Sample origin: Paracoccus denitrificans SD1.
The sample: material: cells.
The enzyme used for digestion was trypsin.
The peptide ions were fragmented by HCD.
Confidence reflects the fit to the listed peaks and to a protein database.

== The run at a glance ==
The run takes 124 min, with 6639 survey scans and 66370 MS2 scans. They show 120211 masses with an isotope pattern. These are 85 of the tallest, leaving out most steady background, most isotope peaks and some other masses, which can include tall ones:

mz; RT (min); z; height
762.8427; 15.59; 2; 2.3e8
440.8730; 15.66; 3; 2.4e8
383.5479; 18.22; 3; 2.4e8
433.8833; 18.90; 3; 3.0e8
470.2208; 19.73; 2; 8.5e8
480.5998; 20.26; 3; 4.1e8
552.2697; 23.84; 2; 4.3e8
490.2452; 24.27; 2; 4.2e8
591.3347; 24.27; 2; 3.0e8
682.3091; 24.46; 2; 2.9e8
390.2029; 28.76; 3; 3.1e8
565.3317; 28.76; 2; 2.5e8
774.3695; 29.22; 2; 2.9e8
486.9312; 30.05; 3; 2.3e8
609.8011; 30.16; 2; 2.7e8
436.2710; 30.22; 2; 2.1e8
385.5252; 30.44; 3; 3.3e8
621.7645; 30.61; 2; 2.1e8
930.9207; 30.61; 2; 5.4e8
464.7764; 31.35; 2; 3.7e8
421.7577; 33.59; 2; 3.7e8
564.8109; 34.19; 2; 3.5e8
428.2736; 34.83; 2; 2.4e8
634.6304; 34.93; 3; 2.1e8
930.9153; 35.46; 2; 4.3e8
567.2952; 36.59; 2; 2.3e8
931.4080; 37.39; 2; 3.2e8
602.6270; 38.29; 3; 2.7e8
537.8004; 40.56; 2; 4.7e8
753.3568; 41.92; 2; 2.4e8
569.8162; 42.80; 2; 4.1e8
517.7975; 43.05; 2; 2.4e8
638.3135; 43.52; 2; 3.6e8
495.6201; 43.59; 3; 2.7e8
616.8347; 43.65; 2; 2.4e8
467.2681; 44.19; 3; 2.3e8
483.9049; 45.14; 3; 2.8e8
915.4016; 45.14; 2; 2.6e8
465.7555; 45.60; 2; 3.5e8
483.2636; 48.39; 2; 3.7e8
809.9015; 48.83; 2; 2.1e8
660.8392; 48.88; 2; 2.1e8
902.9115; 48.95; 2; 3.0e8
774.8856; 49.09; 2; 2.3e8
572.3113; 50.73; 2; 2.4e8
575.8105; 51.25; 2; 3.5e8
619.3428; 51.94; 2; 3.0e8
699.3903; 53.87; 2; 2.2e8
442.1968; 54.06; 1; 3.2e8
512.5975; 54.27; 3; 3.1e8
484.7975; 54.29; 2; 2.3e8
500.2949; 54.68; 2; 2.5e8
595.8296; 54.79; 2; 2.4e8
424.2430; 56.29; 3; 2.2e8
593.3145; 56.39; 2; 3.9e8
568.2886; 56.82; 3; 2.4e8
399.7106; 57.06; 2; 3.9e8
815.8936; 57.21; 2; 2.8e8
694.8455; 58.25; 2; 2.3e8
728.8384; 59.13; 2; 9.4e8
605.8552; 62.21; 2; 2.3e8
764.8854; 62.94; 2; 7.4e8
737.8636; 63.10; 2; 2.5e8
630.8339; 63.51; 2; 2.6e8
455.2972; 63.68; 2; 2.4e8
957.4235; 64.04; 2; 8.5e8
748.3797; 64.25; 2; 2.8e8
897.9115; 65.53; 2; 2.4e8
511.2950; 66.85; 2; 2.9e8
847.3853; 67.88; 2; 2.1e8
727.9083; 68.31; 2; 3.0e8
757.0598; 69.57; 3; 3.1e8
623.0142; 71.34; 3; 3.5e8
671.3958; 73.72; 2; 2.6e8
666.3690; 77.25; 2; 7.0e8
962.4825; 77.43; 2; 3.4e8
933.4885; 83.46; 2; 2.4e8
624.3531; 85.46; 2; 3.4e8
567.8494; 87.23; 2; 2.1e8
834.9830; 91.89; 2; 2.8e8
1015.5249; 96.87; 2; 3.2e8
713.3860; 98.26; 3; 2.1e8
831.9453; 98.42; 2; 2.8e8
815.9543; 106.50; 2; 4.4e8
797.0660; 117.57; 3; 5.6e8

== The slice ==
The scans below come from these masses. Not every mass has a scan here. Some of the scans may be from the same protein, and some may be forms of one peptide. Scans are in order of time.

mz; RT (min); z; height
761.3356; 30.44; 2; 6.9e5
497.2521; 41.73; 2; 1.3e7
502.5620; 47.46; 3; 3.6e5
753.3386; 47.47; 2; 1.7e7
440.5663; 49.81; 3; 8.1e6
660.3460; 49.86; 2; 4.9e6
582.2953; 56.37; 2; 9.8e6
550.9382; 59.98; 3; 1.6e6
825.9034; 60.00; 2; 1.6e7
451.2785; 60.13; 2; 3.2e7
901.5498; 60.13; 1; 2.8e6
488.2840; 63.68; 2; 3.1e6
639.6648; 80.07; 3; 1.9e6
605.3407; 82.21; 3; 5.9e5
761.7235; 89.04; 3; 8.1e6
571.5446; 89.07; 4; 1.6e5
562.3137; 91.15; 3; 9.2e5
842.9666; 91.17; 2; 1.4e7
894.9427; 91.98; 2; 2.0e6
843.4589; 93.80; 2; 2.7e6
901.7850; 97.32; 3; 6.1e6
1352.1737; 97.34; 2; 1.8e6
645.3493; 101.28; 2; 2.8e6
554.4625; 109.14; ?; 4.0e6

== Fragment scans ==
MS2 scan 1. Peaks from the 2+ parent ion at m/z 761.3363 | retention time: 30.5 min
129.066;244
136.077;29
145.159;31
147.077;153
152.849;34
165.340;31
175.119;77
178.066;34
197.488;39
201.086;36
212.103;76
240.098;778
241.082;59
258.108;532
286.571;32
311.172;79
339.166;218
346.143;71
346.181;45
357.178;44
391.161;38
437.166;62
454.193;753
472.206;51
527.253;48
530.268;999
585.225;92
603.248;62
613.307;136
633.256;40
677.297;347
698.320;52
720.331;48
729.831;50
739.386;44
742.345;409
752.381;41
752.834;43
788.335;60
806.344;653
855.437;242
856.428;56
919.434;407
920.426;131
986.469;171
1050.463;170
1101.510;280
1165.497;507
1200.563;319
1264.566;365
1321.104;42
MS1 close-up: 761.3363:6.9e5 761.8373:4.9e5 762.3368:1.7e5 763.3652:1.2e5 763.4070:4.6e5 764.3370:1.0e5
Interpreted peaks: 175.119 [y1] | 240.098 [b2-H2O] | 241.082 [b2-NH3] | 258.108 [b2] | 339.166 [b3-H2O] | 346.143 [VDM internal] | 346.181 [y3] | 357.178 [b3] | 454.193 [b4-H2O] | 472.206 [b4] | 530.268 [y5] | 585.225 [b5-H2O] | 603.248 [b5] | 613.307 [y6-CH4SO] | 677.297 [y6] | 698.320 [b6-H2O] | 742.345 [y7-CH4SO] | 752.834 [precursor-NH3^2+] | 788.335 [y7-H2O] | 806.344 [y7] | 855.437 [y8-CH4SO] | 919.434 [y8] | 986.469 [y9-CH4SO] | 1050.463 [y9] | 1165.497 [y10] | 1200.563 [y11-CH4SO] | 1264.566 [y11]
First choice: EQVDMIEM(ox)PSGNR
Match probability: 99%

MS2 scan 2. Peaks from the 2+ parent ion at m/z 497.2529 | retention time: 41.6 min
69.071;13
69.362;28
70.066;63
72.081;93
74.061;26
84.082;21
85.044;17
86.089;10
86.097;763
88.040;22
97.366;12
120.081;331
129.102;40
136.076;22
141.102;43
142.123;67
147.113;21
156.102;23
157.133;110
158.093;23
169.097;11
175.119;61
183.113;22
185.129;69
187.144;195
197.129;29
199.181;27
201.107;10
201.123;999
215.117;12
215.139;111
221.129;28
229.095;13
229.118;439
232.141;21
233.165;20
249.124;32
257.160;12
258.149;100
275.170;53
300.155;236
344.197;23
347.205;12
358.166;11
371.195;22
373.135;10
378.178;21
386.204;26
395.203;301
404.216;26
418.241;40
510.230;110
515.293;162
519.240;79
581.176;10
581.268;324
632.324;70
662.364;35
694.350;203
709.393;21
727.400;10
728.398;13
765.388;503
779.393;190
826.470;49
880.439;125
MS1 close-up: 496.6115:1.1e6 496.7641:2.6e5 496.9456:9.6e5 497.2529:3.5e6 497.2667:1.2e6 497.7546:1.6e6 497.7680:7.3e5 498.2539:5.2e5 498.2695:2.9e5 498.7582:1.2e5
Interpreted peaks: 86.097 [imm L/I] | 88.040 [a1] | 136.076 [imm Y] | 157.133 [IA-CO internal] | 158.093 [y1-NH3] | 175.119 [y1] | 185.129 [IA internal] | 201.123 [a2] | 229.118 [b2] | 232.141 [y2] | 300.155 [b3] | 371.195 [ALAD internal] | 378.178 [y3-NH3] | 395.203 [y3] | 510.230 [y4] | 581.268 [y5] | 694.350 [y6] | 765.388 [y7]
First choice: DIALADYGR
Match probability: 99%
Likely co-fragmented peptide: KPLAESTVFPAATR, 3+, precursor 496.61. Ions: 347.205 [y3] | 418.241 [y4] | 515.293 [y5] | 662.364 [y6] | 727.400 [b7] | 826.470 [b8]

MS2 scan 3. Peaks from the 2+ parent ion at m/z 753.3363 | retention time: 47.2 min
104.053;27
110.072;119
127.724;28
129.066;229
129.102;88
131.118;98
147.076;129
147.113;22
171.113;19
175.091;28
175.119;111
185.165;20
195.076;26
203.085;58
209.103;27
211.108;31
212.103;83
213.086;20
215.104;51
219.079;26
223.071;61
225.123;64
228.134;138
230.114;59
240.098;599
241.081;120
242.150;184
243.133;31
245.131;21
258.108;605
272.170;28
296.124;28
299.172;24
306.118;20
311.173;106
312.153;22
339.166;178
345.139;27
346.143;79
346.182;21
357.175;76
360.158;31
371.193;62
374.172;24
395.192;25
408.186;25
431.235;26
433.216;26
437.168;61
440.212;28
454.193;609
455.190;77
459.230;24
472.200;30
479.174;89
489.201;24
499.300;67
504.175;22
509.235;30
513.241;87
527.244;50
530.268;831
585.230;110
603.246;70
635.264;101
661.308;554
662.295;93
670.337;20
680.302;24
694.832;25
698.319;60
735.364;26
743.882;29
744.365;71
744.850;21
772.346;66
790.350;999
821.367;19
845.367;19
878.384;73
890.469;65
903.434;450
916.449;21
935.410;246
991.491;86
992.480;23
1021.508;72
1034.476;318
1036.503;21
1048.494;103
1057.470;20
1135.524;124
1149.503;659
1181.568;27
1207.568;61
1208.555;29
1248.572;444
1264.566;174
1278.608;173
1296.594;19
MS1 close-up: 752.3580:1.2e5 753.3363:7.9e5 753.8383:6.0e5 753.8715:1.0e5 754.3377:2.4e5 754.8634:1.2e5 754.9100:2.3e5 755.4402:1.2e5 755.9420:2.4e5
Against scan 1, the neutral mass is about 16.00 Da lighter. The peaks in common include that scan's b2, b3, b4, b5, y1, y3 and y5. Shifted by that mass: that scan's y6 to 661.308, y7 to 790.350, y8 to 903.434, y9 to 1034.476, y10 to 1149.503.
Interpreted peaks: 104.053 [imm M] | 175.119 [y1] | 215.104 [VD internal] | 225.123 [IE-H2O internal] | 228.134 [QV internal] | 230.114 [a2] | 240.098 [b2-H2O] | 241.081 [b2-NH3] | 243.133 [IE internal] | 245.131 [MI internal] | 258.108 [b2] | 339.166 [b3-H2O] | 346.143 [VDM internal] | 346.182 [y3] | 357.175 [b3] | 360.158 [DMI internal] | 374.172 [MIE internal] | 433.216 [y4] | 454.193 [b4-H2O] | 459.230 [VDMI internal] | 472.200 [b4] | 489.201 [DMIE internal] | 513.241 [y5-NH3] | 530.268 [y5] | 585.230 [b5-H2O] | 603.246 [b5] | 661.308 [y6] | 680.302 [y12-NH3^2+] | 698.319 [b6-H2O] | 772.346 [y7-H2O] | 790.350 [y7] | 845.367 [b7] | 903.434 [y8] | 1034.476 [y9] | 1149.503 [y10] | 1248.572 [y11]
First choice: EQVDMIEMPSGNR
Match probability: 99%

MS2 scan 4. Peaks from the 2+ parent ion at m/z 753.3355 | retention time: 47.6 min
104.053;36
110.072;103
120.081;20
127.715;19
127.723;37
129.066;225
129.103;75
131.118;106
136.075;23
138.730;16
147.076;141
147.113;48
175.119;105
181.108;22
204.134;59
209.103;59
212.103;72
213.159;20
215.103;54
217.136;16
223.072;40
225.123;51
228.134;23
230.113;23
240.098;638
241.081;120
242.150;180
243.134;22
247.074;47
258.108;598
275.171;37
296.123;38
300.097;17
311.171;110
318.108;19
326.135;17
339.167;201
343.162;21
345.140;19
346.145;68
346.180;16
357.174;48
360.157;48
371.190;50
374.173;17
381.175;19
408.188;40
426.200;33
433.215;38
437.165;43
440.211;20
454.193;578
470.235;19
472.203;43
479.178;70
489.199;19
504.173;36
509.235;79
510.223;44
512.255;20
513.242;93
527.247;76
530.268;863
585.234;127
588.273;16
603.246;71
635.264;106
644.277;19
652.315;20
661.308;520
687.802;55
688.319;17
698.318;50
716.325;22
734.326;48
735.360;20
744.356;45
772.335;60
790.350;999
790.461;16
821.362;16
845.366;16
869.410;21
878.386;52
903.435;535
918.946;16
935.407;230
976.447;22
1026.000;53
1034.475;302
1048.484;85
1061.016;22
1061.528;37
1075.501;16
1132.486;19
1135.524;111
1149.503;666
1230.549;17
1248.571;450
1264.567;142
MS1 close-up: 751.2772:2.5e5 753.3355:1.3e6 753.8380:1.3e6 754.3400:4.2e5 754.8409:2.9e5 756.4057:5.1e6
Same precursor as scan 3 and at about the same time. Shared peaks include scan 3's y4, y5, y6, y7, y8, y9, y10 and y11.
Interpreted peaks: 104.053 [imm M] | 175.119 [y1] | 215.103 [VD internal] | 225.123 [IE-H2O internal] | 228.134 [QV internal] | 230.113 [a2] | 240.098 [b2-H2O] | 241.081 [b2-NH3] | 243.134 [IE internal] | 247.074 [DM internal] | 258.108 [b2] | 339.167 [b3-H2O] | 343.162 [QVD internal] | 346.145 [VDM internal] | 346.180 [y3] | 357.174 [b3] | 360.157 [DMI internal] | 374.173 [MIE internal] | 433.215 [y4] | 454.193 [b4-H2O] | 472.203 [b4] | 489.199 [DMIE internal] | 512.255 [y5-H2O] | 513.242 [y5-NH3] | 530.268 [y5] | 585.234 [b5-H2O] | 603.246 [b5] | 644.277 [y6-NH3] | 661.308 [y6] | 698.318 [b6-H2O] | 716.325 [b6] | 772.335 [y7-H2O] | 790.350 [y7] | 845.366 [b7] | 903.435 [y8] | 1034.475 [y9] | 1149.503 [y10] | 1230.549 [y11-H2O] | 1248.571 [y11]
First choice: EQVDMIEMPSGNR
Match probability: 90%

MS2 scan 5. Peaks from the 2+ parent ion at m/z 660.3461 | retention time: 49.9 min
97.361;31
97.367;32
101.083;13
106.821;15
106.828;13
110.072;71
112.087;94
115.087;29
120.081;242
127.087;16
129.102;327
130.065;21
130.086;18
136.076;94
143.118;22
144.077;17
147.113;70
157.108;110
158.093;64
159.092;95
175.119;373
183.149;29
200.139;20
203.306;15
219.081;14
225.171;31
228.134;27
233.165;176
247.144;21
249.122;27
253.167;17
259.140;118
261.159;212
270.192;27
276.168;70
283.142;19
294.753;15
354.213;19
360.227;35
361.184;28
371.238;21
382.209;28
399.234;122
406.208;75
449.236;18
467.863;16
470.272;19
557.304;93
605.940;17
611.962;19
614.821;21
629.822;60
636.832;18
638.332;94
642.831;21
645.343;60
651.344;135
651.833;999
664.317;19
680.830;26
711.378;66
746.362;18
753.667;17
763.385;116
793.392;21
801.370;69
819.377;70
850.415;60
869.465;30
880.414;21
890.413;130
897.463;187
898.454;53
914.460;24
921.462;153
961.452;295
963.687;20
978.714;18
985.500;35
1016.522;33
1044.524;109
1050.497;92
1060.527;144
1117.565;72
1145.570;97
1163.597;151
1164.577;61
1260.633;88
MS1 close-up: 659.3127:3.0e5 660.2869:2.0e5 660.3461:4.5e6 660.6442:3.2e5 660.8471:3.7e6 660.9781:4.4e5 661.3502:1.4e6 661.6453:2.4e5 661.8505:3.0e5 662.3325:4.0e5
Interpreted peaks: 112.087 [imm R-NH3] | 120.081 [imm F] | 157.108 [y1-H2O] | 158.093 [y1-NH3] | 159.092 [imm W] | 175.119 [y1] | 249.122 [FT internal] | 253.167 [b2-NH3] | 259.140 [y2-NH3] | 270.192 [b2] | 276.168 [y2] | 371.238 [a3] | 382.209 [b3-NH3] | 399.234 [b3] | 406.208 [y3-NH3] | 449.236 [b8^2+] | 470.272 [b4] | 557.304 [b5] | 651.344 [precursor-H2O^2+] | 651.833 [precursor-NH3^2+] | 711.378 [b7] | 746.362 [y6-NH3] | 763.385 [y6] | 850.415 [y7] | 869.465 [a8] | 897.463 [b8] | 921.462 [y8] | 1044.524 [b9] | 1050.497 [y9] | 1145.570 [b10] | 1163.597 [y10]
First choice: RLEASPGWFTR
Match probability: 99%
Likely co-fragmented peptide: LFVAANNMVGER, 2+, precursor 660.84. Ions: 261.159 [b2] | 360.227 [b3] | 361.184 [y3] | 819.377 [y7] | 890.413 [y8] | 961.452 [y9]

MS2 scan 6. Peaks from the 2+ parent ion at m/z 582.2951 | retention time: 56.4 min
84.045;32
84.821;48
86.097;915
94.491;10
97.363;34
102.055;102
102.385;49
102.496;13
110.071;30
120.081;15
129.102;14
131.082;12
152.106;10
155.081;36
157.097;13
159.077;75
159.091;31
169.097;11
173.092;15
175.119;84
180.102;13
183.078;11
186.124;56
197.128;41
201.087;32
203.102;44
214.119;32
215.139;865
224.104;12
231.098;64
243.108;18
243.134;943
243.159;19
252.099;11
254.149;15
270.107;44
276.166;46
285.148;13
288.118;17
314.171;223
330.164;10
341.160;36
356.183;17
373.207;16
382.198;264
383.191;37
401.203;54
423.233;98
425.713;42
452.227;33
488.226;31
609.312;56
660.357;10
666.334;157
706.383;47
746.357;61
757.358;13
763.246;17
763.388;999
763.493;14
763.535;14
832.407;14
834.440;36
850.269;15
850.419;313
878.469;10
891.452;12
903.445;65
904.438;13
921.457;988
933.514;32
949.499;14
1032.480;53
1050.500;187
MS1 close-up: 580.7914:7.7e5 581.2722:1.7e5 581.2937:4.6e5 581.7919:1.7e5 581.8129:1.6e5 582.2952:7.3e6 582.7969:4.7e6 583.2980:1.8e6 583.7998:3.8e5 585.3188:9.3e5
Compared with scan 5, the neutral mass is about 156.10 Da lighter. The peaks in common include scan 5's y1, y2, y6, y7, y8 and y9. Moved by the same mass: that scan's b3 to 243.134 (b2 here), b4 to 314.171 (b3 here), b5 to 401.203 (b4 here).
Interpreted peaks: 84.045 [imm E-H2O] | 86.097 [imm L/I] | 102.055 [imm E] | 120.081 [imm F] | 131.082 [AS-CO internal] | 155.081 [PG internal] | 159.077 [AS internal] | 159.091 [imm W] | 173.092 [EA-CO internal] | 175.119 [y1] | 183.078 [EA-H2O internal] | 201.087 [EA internal] | 215.139 [a2] | 243.134 [b2] | 270.107 [EAS-H2O internal] | 276.166 [y2] | 288.118 [EAS internal] | 314.171 [b3] | 341.160 [PGW internal] | 373.207 [a4] | 382.198 [y6^2+] | 383.191 [b4-H2O] | 401.203 [b4] | 423.233 [y3] | 425.713 [y7^2+] | 452.227 [y8-H2O^2+] | 488.226 [PGWF internal] | 609.312 [y4] | 666.334 [y5] | 746.357 [y6-NH3] | 763.388 [y6] | 832.407 [y7-H2O] | 850.419 [y7] | 903.445 [y8-H2O] | 904.438 [y8-NH3] | 921.457 [y8] | 1032.480 [y9-H2O] | 1050.500 [y9]
First choice: LEASPGWFTR
Match probability: 99%

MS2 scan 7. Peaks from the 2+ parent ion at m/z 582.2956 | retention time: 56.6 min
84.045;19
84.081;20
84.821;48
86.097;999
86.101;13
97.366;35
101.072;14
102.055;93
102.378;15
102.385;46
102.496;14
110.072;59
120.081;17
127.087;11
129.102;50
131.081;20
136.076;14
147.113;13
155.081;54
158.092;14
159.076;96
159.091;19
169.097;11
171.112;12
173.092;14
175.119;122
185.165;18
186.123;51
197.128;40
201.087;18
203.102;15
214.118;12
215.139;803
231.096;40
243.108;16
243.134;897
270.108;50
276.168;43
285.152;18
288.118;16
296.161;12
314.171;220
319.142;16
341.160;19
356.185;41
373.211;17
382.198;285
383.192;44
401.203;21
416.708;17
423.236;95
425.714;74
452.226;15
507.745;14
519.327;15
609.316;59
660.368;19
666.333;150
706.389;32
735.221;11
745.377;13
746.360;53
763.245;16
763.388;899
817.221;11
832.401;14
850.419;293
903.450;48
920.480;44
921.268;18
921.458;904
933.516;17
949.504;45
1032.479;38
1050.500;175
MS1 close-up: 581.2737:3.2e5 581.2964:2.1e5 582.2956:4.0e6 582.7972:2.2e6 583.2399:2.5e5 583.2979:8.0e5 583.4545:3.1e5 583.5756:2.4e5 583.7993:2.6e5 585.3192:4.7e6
The same precursor as scan 6 and at about the same time. Shared peaks include that scan's y4, y5, y6, y6^2+, y7, y7^2+, y8 and y9.
Interpreted peaks: 84.045 [imm E-H2O] | 86.097 [imm L/I] | 102.055 [imm E] | 120.081 [imm F] | 127.087 [PG-CO internal] | 131.081 [AS-CO internal] | 155.081 [PG internal] | 158.092 [y1-NH3] | 159.076 [AS internal] | 159.091 [imm W] | 173.092 [EA-CO internal] | 175.119 [y1] | 201.087 [EA internal] | 215.139 [a2] | 243.134 [b2] | 270.108 [EAS-H2O internal] | 276.168 [y2] | 288.118 [EAS internal] | 296.161 [b3-H2O] | 314.171 [b3] | 341.160 [PGW internal] | 382.198 [y6^2+] | 383.192 [b4-H2O] | 401.203 [b4] | 416.708 [y7-H2O^2+] | 423.236 [y3] | 425.714 [y7^2+] | 452.226 [y8-H2O^2+] | 609.316 [y4] | 666.333 [y5] | 745.377 [y6-H2O] | 746.360 [y6-NH3] | 763.388 [y6] | 850.419 [y7] | 903.450 [y8-H2O] | 921.458 [y8] | 1050.500 [y9]
First choice: LEASPGWFTR
Match probability: 99%

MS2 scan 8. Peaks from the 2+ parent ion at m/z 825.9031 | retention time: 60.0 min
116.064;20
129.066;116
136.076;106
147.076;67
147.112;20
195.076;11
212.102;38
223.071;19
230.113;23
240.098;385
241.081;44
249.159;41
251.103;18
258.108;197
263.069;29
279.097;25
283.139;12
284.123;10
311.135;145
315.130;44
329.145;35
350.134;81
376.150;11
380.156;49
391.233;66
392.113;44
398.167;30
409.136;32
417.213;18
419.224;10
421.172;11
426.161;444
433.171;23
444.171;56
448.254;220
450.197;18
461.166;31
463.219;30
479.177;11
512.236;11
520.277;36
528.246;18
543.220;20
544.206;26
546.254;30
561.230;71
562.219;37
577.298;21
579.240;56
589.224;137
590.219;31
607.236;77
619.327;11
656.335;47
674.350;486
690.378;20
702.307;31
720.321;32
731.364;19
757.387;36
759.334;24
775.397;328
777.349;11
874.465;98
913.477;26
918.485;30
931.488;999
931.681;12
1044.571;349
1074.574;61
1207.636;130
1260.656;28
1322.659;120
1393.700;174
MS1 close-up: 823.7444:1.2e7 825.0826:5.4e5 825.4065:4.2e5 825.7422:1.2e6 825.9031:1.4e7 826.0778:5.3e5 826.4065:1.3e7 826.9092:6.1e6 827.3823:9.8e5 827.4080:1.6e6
Interpreted peaks: 136.076 [imm Y] | 147.112 [y1] | 230.113 [a2] | 240.098 [b2-H2O] | 241.081 [b2-NH3] | 251.103 [DY-CO internal] | 258.108 [b2] | 279.097 [DY internal] | 284.123 [PEG internal] | 311.135 [b3-H2O] | 315.130 [QAD internal] | 329.145 [b3] | 350.134 [ADY internal] | 391.233 [y3] | 426.161 [b4-H2O] | 444.171 [b4] | 448.254 [y4] | 463.219 [ADYI internal] | 528.246 [PEGPF internal] | 577.298 [y5] | 579.240 [a5] | 589.224 [b5-H2O] | 607.236 [b5] | 656.335 [y6-H2O] | 674.350 [y6] | 702.307 [b6-H2O] | 720.321 [b6] | 757.387 [y7-H2O] | 759.334 [b7-H2O] | 775.397 [y7] | 874.465 [y8] | 913.477 [y9-H2O] | 931.488 [y9] | 1044.571 [y10] | 1207.636 [y11] | 1322.659 [y12] | 1393.700 [y13]
First choice: EQADYIGVTPEGPFK
Match probability: 99%
Likely co-fragmented peptide: M(ox)DEWGVDIAVTGSQK, 2+, precursor 826.38. Ions: 263.069 [b2] | 392.113 [b3] | 419.224 [y4] | 690.378 [y7] | 918.485 [y9] | 1074.574 [y11] | 1260.656 [y12]

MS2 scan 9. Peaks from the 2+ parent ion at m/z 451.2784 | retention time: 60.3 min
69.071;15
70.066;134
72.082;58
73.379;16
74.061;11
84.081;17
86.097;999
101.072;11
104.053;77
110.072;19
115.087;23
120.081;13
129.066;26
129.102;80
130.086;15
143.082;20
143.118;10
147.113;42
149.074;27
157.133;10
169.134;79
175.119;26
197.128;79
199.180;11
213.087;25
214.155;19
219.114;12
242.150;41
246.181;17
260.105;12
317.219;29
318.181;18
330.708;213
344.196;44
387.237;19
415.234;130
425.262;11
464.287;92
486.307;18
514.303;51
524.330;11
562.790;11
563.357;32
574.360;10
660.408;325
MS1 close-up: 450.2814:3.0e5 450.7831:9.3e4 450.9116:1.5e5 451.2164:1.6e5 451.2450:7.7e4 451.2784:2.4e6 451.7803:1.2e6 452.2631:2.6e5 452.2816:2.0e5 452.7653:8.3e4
Interpreted peaks: 70.066 [imm P] | 72.082 [imm V] | 84.081 [imm K-NH3] | 86.097 [imm L/I] | 101.072 [a2] | 120.081 [imm F] | 129.066 [b2] | 129.102 [y1-H2O] | 130.086 [y1-NH3] | 147.113 [y1] | 169.134 [PV-CO internal] | 197.128 [PV internal] | 214.155 [a3] | 219.114 [FA internal] | 242.150 [b3] | 246.181 [y2] | 317.219 [y3] | 318.181 [VFA internal] | 330.708 [y6^2+] | 344.196 [PVF internal] | 415.234 [PVFA internal] | 464.287 [y4] | 514.303 [PVFAV internal] | 563.357 [y5] | 660.408 [y6]
First choice: AGIPVFAVK
Match probability: 99%

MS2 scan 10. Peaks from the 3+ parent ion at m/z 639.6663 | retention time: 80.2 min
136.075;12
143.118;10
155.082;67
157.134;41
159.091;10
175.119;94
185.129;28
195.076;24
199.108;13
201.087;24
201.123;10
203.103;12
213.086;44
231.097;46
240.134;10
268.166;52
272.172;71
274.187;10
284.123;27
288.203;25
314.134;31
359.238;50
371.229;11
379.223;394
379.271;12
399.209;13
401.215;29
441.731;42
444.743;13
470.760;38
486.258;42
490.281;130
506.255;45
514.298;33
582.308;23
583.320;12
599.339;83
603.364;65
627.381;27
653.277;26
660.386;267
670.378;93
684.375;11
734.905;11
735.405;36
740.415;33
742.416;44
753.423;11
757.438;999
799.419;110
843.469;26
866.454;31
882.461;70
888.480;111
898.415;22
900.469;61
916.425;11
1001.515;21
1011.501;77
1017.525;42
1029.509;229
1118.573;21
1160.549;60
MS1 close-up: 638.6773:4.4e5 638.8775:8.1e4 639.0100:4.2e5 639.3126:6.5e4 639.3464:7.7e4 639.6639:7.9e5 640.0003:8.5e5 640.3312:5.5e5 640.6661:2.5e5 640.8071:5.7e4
Interpreted peaks: 155.082 [PG internal] | 157.134 [IA-CO internal] | 175.119 [y1] | 185.129 [IA internal] | 201.087 [AE internal] | 203.103 [ET-CO internal] | 213.086 [ET-H2O internal] | 231.097 [ET internal] | 240.134 [b2-H2O] | 268.166 [PGL internal] | 288.203 [y2] | 359.238 [y3] | 371.229 [b3] | 379.223 [y7^2+] | 441.731 [b8-H2O^2+] | 444.743 [y8^2+] | 486.258 [b4] | 490.281 [y4] | 506.255 [b9-H2O^2+] | 582.308 [b5-NH3] | 599.339 [b5] | 603.364 [y5] | 660.386 [y6] | 670.378 [b6] | 740.415 [y7-NH3] | 757.438 [y7] | 799.419 [b7] | 882.461 [b8-H2O] | 888.480 [y8] | 900.469 [b8] | 1001.515 [a9] | 1011.501 [b9-H2O] | 1017.525 [y9] | 1029.509 [b9] | 1118.573 [y10] | 1160.549 [b10]
First choice: KELDIAETEMPGLMALR
Match probability: 99%

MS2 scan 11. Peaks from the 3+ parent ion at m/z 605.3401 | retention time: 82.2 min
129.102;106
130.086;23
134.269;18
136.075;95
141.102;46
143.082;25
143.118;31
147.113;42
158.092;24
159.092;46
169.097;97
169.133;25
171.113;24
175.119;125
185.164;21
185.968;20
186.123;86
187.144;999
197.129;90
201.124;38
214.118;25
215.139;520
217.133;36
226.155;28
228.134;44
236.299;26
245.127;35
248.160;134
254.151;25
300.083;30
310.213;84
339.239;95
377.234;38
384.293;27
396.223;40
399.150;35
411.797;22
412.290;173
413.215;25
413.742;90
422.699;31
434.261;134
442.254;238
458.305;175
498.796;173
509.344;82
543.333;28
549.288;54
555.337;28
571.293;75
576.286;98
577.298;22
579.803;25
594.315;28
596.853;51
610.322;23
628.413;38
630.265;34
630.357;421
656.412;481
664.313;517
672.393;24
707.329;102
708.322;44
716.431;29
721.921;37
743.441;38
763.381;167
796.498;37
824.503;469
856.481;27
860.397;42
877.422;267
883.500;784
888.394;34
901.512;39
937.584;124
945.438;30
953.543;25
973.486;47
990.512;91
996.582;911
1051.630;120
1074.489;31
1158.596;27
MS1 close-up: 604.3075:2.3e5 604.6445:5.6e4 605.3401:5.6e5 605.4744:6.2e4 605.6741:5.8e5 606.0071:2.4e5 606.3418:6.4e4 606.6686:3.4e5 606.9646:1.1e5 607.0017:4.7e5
Interpreted peaks: 129.102 [y1-H2O] | 130.086 [y1-NH3] | 141.102 [b3-H2O^2+] | 147.113 [y1] | 169.097 [b2-NH3] | 186.123 [b2] | 248.160 [y2] | 377.234 [b7^2+] | 384.293 [a4] | 396.223 [PAIN internal] | 412.290 [b4] | 413.215 [PFPA internal] | 434.261 [y4] | 509.344 [b5] | 549.288 [y5] | 571.293 [y11-NH3^2+] | 579.803 [y11^2+] | 610.322 [PAINVN(deam) internal] | 628.413 [a6] | 656.412 [b6] | 664.313 [y6] | 763.381 [y7] | 824.503 [b8] | 860.397 [y8-NH3] | 877.422 [y8] | 937.584 [b9] | 973.486 [y9-NH3] | 990.512 [y9] | 1051.630 [b10] | 1158.596 [y11]
First choice: KGLLPFPAINVN(deam)DSVTK
Match probability: 99%

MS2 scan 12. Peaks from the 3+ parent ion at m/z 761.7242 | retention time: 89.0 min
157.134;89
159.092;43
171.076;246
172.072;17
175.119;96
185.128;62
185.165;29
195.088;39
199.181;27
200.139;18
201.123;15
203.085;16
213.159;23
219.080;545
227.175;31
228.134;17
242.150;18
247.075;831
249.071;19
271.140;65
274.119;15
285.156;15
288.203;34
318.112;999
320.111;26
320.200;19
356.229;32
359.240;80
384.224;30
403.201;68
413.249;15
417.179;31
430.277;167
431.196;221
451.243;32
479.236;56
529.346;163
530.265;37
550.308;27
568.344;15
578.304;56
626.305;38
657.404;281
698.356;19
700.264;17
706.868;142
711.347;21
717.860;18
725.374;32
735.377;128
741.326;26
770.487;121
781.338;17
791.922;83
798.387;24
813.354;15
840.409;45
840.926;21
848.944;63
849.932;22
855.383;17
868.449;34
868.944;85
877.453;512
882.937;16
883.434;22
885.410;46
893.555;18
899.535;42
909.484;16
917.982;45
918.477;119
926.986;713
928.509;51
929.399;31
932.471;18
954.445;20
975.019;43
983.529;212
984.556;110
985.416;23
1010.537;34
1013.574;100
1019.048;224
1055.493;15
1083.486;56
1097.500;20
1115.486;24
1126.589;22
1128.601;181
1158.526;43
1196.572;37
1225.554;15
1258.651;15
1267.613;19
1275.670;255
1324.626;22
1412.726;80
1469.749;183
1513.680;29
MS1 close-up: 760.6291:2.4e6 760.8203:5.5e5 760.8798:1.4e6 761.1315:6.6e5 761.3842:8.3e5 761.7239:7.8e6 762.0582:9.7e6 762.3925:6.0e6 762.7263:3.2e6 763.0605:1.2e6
Interpreted peaks: 157.134 [AI-CO internal] | 172.072 [GN internal] | 175.119 [y1] | 185.128 [AI internal] | 185.165 [IV-CO internal] | 195.088 [GH internal] | 200.139 [NI-CO internal] | 203.085 [MA internal] | 213.159 [IV internal] | 219.080 [a2] | 228.134 [NI internal] | 242.150 [IQ internal] | 247.075 [b2] | 271.140 [VGN internal] | 285.156 [GNI internal] | 288.203 [y2] | 318.112 [b3] | 359.240 [y3] | 384.224 [IVGN internal] | 403.201 [a4] | 413.249 [y4-NH3] | 430.277 [y4] | 431.196 [b4] | 529.346 [y5] | 530.265 [b5] | 657.404 [y6] | 698.356 [y12-NH3^2+] | 706.868 [y12^2+] | 735.377 [y13^2+] | 770.487 [y7] | 791.922 [y14^2+] | 848.944 [y15^2+] | 868.449 [y16-H2O^2+] | 868.944 [y16-NH3^2+] | 877.453 [y16^2+] | 899.535 [y8] | 917.982 [y17-H2O^2+] | 918.477 [y17-NH3^2+] | 926.986 [y17^2+] | 954.445 [b18-NH3^2+] | 975.019 [y18-NH3^2+] | 983.529 [y18^2+] | 1010.537 [y19-NH3^2+] | 1013.574 [y9] | 1019.048 [y19^2+] | 1128.601 [y10] | 1258.651 [y11-NH3] | 1275.670 [y11] | 1412.726 [y12] | 1469.749 [y13] | 1513.680 [b14]
First choice: DMAIVGNIGHFDNEIQVAALR
Match probability: 99%
Likely co-fragmented peptide: ILISDVQGNAISWSSAGTMGFK, 3+, precursor 761.39. Ions: 227.175 [b2] | 711.347 [y7] | 798.387 [y8] | 885.410 [y9] | 1158.526 [y11]

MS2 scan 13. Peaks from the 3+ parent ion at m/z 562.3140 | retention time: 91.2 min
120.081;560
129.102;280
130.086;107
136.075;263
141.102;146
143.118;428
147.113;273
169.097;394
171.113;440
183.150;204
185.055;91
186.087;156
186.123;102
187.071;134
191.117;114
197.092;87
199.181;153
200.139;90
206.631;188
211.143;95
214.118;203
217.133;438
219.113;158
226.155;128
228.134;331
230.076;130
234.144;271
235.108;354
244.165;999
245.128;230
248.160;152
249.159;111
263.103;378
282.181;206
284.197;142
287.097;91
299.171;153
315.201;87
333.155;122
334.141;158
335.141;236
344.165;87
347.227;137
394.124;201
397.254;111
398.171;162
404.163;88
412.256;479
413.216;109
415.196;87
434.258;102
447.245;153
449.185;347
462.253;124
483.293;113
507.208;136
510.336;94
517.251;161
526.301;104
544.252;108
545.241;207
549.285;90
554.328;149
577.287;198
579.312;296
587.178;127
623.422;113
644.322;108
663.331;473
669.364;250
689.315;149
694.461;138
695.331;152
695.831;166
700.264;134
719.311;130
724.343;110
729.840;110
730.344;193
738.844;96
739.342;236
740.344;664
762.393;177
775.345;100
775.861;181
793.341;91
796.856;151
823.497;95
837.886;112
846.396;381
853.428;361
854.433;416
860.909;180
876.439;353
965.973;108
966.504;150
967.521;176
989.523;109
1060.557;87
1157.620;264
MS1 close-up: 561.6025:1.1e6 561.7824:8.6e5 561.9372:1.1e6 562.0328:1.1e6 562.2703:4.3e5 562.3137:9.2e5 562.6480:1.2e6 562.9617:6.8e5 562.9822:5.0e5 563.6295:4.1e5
Relative to scan 11, the neutral mass is about 129.08 Da lighter. Shared peaks include that scan's y1, y2, y4 and y5.
Interpreted peaks: 120.081 [imm F] | 129.102 [y1-H2O] | 130.086 [y1-NH3] | 143.118 [a2] | 147.113 [y1] | 171.113 [b2] | 248.160 [y2] | 282.181 [PAI internal] | 284.197 [b3] | 299.171 [AIN internal] | 347.227 [y3] | 413.216 [PFPA internal] | 434.258 [y4] | 526.301 [PFPAI internal] | 549.285 [y5] | 579.312 [y11^2+] | 644.322 [y12-NH3^2+] | 663.331 [y6] | 762.393 [y7] | 876.439 [y8] | 989.523 [y9] | 1060.557 [y10] | 1157.620 [y11]
First choice: GLLPFPAINVNDSVTK
Match probability: 99%
Likely co-fragmented peptide: DNGMDALIIYDDLSK, 3+, precursor 561.60. Ions: 230.076 [b2] | 234.144 [y2] | 287.097 [b3] | 462.253 [y4] | 740.344 [y6] | 853.428 [y7]

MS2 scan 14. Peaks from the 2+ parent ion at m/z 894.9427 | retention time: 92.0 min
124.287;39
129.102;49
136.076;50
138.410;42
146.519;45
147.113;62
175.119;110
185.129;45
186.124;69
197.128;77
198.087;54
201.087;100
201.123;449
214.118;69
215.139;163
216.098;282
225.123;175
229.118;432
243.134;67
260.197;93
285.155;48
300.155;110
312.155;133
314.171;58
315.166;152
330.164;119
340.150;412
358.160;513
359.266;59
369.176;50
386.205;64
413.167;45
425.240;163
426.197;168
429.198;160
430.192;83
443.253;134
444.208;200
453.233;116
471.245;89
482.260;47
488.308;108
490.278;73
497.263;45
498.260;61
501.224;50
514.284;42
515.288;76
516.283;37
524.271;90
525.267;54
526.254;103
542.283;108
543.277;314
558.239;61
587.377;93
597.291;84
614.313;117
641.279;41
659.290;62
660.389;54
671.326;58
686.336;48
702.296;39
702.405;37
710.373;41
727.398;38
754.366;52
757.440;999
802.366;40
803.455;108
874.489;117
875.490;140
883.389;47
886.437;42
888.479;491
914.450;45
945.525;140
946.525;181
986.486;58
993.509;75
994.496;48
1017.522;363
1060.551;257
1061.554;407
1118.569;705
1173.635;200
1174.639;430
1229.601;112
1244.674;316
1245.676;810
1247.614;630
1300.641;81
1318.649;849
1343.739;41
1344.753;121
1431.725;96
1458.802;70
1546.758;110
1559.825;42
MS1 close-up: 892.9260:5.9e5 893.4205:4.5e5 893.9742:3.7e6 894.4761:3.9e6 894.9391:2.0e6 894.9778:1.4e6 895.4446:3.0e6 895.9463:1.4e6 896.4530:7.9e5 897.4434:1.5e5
Relative to scan 10, this peptide measures about 128.11 Da lighter. Shared peaks include scan 10's y1, y4, y6, y7, y8, y9 and y10. Shifted by that mass: scan 10's b4 to 358.160 (b3 here), b5 to 471.245 (b4 here), b6 to 542.283 (b5 here), b7 to 671.326 (b6 here).
Interpreted peaks: 175.119 [y1] | 185.129 [IA internal] | 201.087 [AE internal] | 215.139 [a2] | 225.123 [b2-H2O] | 243.134 [b2] | 300.155 [DIA internal] | 314.171 [IAE internal] | 330.164 [a3] | 340.150 [b3-H2O] | 358.160 [b3] | 429.198 [DIAE internal] | 443.253 [a4] | 453.233 [b4-H2O] | 471.245 [b4] | 490.278 [y4] | 514.284 [a5] | 524.271 [b5-H2O] | 542.283 [b5] | 660.389 [y6] | 671.326 [b6] | 754.366 [b7-H2O] | 757.440 [y7] | 886.437 [precursor-NH3^2+] | 888.479 [y8] | 1017.522 [y9] | 1118.569 [y10] | 1229.601 [y11-H2O] | 1247.614 [y11] | 1300.641 [y12-H2O] | 1318.649 [y12] | 1431.725 [y13] | 1546.758 [y14]
First choice: ELDIAETEMPGLMALR
Match probability: 99%
Likely co-fragmented peptide: DITNVALDAATDVEVLK, 2+, precursor 893.97. Ions: 147.113 [y1] | 229.118 [b2] | 260.197 [y2] | 359.266 [y3] | 444.208 [b4] | 488.308 [y4] | 543.277 [b5] | 587.377 [y5] | 614.313 [b6] | 702.405 [y6] | 727.398 [b7] | 803.455 [y7] | 874.489 [y8] | 945.525 [y9] | 1060.551 [y10] | 1173.635 [y11] | 1244.674 [y12] | 1343.739 [y13]

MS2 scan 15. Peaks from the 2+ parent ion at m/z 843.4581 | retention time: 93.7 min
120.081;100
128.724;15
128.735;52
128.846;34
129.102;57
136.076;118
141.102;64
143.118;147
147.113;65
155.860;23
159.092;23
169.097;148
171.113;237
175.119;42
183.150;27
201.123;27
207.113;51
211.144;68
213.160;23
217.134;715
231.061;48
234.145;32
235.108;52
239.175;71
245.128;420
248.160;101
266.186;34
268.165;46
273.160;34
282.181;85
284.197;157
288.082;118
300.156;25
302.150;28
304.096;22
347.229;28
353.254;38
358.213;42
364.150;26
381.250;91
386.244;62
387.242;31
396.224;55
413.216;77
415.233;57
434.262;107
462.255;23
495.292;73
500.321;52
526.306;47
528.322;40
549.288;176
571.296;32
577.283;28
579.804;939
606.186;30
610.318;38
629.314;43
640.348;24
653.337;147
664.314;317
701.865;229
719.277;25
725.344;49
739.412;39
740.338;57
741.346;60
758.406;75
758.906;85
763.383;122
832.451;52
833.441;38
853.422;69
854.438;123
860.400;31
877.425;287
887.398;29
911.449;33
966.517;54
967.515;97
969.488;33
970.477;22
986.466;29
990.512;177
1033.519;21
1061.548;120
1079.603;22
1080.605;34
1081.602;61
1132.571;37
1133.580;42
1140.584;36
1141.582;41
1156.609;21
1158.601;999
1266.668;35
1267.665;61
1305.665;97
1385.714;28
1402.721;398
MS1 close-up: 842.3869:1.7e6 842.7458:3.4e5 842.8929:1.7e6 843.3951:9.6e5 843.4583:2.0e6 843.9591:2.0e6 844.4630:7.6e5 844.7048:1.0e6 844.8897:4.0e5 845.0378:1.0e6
Compared with scan 13, this peptide measures about 0.98 Da heavier. Recurring here: scan 13's b2, b3, y1, y2, y3, y4 and y5. Moved by the same mass: that scan's y6 to 664.314, y7 to 763.383, y8 to 877.425, y9 to 990.512, y10 to 1061.548.
Interpreted peaks: 120.081 [imm F] | 129.102 [y1-H2O] | 141.102 [PA-CO internal] | 143.118 [a2] | 147.113 [y1] | 169.097 [PA internal] | 171.113 [b2] | 183.150 [LP-CO internal] | 201.123 [VT internal] | 211.144 [LP internal] | 217.134 [PF-CO internal] | 231.061 [N(deam)D internal] | 245.128 [PF internal] | 248.160 [y2] | 266.186 [b3-H2O] | 282.181 [PAI internal] | 284.197 [b3] | 347.229 [y3] | 353.254 [a4] | 358.213 [LPF internal] | 381.250 [b4] | 396.224 [PAIN internal] | 413.216 [PFPA internal] | 434.262 [y4] | 495.292 [PAINV internal] | 500.321 [a5] | 526.306 [PFPAI internal] | 528.322 [b5] | 549.288 [y5] | 571.296 [y11-NH3^2+] | 579.804 [y11^2+] | 610.318 [PAINVN(deam) internal] | 640.348 [PFPAIN internal] | 653.337 [y12^2+] | 664.314 [y6] | 701.865 [y13^2+] | 758.406 [y14^2+] | 758.906 [y14^2+ isotope] | 763.383 [y7] | 860.400 [y8-NH3] | 877.425 [y8] | 990.512 [y9] | 1061.548 [y10] | 1140.584 [y11-H2O] | 1141.582 [y11-NH3] | 1158.601 [y11] | 1305.665 [y12] | 1402.721 [y13]
First choice: GLLPFPAINVN(deam)DSVTK
Match probability: 99%

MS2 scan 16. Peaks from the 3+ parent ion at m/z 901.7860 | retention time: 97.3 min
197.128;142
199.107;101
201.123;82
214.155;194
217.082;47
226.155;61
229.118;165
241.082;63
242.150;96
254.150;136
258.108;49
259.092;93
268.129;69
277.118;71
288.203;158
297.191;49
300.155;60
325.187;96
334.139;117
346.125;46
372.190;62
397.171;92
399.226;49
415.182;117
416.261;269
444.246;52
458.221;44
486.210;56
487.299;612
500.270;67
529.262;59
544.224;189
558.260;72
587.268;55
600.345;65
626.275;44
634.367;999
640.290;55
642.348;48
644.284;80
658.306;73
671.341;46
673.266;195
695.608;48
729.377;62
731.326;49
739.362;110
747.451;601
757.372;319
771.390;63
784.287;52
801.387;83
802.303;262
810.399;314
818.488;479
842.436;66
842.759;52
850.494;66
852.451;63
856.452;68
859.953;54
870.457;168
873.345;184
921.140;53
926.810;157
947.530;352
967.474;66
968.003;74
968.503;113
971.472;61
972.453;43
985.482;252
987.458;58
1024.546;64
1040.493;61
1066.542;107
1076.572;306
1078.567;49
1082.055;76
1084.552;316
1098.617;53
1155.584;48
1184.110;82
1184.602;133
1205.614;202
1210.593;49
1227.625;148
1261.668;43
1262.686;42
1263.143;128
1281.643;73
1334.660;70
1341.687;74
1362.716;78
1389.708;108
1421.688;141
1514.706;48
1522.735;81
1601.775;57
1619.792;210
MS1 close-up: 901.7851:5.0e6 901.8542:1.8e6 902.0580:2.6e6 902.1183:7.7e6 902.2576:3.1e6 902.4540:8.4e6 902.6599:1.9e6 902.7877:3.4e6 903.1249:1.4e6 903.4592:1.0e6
Interpreted peaks: 197.128 [VP internal] | 199.107 [PT internal] | 201.123 [a2] | 214.155 [QI-CO internal] | 217.082 [SE internal] | 229.118 [b2] | 241.082 [EE-H2O internal] | 242.150 [QI internal] | 258.108 [EAG internal] | 259.092 [EE internal] | 288.203 [y2] | 300.155 [b3] | 346.125 [SEE internal] | 399.226 [GLID internal] | 415.182 [PTSE internal] | 416.261 [y3] | 487.299 [y4] | 544.224 [PTSEE internal] | 587.268 [b6] | 626.275 [b7-H2O] | 634.367 [y5] | 644.284 [b7] | 673.266 [PTSEEE internal] | 729.377 [a8] | 739.362 [b8-H2O] | 747.451 [y6] | 757.372 [b8] | 801.387 [y14-H2O^2+] | 810.399 [y14^2+] | 818.488 [y7] | 852.451 [b9-H2O] | 870.457 [b9] | 947.530 [y8] | 967.474 [b10-H2O] | 985.482 [b10] | 1066.542 [b11-H2O] | 1076.572 [y9] | 1084.552 [b11] | 1205.614 [y10] | 1334.660 [y11] | 1421.688 [y12] | 1522.735 [y13] | 1601.775 [y14-H2O] | 1619.792 [y14]
First choice: VEAGETGLIDVPTSEEEEALFAQIR
Match probability: 99%

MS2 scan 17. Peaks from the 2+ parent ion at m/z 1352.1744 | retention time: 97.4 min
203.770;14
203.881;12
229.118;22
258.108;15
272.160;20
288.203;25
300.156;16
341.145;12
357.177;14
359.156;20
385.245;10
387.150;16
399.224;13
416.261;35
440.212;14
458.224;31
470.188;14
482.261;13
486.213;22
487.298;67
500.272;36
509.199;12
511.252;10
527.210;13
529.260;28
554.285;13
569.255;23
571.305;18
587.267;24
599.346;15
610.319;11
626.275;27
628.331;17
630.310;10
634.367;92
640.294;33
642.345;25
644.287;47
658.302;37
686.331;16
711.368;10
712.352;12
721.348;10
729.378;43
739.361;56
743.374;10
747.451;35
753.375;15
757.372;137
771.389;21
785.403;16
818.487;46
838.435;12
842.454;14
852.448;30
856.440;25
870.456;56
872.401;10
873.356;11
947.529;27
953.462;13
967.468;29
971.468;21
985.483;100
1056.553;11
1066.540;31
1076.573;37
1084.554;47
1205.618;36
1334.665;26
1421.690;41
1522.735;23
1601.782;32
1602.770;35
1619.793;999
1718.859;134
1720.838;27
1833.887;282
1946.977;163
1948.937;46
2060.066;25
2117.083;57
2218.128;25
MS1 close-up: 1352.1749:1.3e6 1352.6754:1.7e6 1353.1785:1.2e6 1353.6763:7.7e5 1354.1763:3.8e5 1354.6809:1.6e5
Same neutral mass as scan 16, in a different charge state and at about the same time. Recurring here: that scan's y7, y8, y9, y10, y11, y12, y13 and y14.
Interpreted peaks: 229.118 [b2] | 258.108 [EAG internal] | 272.160 [a3] | 288.203 [y2] | 300.156 [b3] | 357.177 [b4] | 359.156 [AGET internal] | 385.245 [TGLI internal] | 387.150 [EAGE internal] | 399.224 [GLID internal] | 416.261 [y3] | 487.298 [y4] | 569.255 [b6-H2O] | 587.267 [b6] | 626.275 [b7-H2O] | 634.367 [y5] | 644.287 [b7] | 729.378 [a8] | 739.361 [b8-H2O] | 747.451 [y6] | 757.372 [b8] | 818.487 [y7] | 852.448 [b9-H2O] | 870.456 [b9] | 947.529 [y8] | 967.468 [b10-H2O] | 985.483 [b10] | 1056.553 [a11] | 1066.540 [b11-H2O] | 1076.573 [y9] | 1084.554 [b11] | 1205.618 [y10] | 1334.665 [y11] | 1421.690 [y12] | 1522.735 [y13] | 1601.782 [y14-H2O] | 1602.770 [y14-NH3] | 1619.793 [y14] | 1718.859 [y15] | 1833.887 [y16] | 1946.977 [y17] | 2060.066 [y18] | 2117.083 [y19] | 2218.128 [y20]
First choice: VEAGETGLIDVPTSEEEEALFAQIR
Match probability: 99%

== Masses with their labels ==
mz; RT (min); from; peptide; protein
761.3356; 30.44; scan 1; EQVDMIEM(ox)PSGNR; ahcY
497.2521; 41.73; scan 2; DIALADYGR; ahcY
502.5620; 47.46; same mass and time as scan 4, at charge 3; EQVDMIEMPSGNR; ahcY
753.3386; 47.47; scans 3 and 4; EQVDMIEMPSGNR; ahcY
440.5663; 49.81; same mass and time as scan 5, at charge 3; RLEASPGWFTR; ahcY
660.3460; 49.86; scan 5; RLEASPGWFTR; ahcY
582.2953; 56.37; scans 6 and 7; LEASPGWFTR; ahcY
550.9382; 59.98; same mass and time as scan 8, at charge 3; EQADYIGVTPEGPFK; ahcY
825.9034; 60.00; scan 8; EQADYIGVTPEGPFK; ahcY
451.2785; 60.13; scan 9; AGIPVFAVK; ahcY
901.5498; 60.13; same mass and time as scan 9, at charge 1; AGIPVFAVK; ahcY
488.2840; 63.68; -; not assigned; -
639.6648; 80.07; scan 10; KELDIAETEMPGLMALR; ahcY
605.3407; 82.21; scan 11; KGLLPFPAINVN(deam)DSVTK; ahcY
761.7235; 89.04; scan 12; DMAIVGNIGHFDNEIQVAALR; ahcY
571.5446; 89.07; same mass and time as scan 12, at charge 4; DMAIVGNIGHFDNEIQVAALR; ahcY
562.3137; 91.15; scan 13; GLLPFPAINVNDSVTK; ahcY
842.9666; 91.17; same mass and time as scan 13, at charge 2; GLLPFPAINVNDSVTK; ahcY
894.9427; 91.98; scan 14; ELDIAETEMPGLMALR; ahcY
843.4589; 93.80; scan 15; GLLPFPAINVN(deam)DSVTK; ahcY
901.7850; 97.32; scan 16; VEAGETGLIDVPTSEEEEALFAQIR; ahcY
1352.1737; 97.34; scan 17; VEAGETGLIDVPTSEEEEALFAQIR; ahcY
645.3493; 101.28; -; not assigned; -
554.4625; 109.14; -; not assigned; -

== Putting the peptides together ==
- Scans 1, 2, 3, 4, 5, 6, 7, 8, 9, 10, 11, 12, 13, 14, 15, 16 and 17: 12 peptides of Adenosylhomocysteinase (ahcY, A1B5H5). These scans cover residues 8-33, 92-100, 142-166, 168-178, 203-219, 325-345, 354-366 and 443-457 of its 463 residues.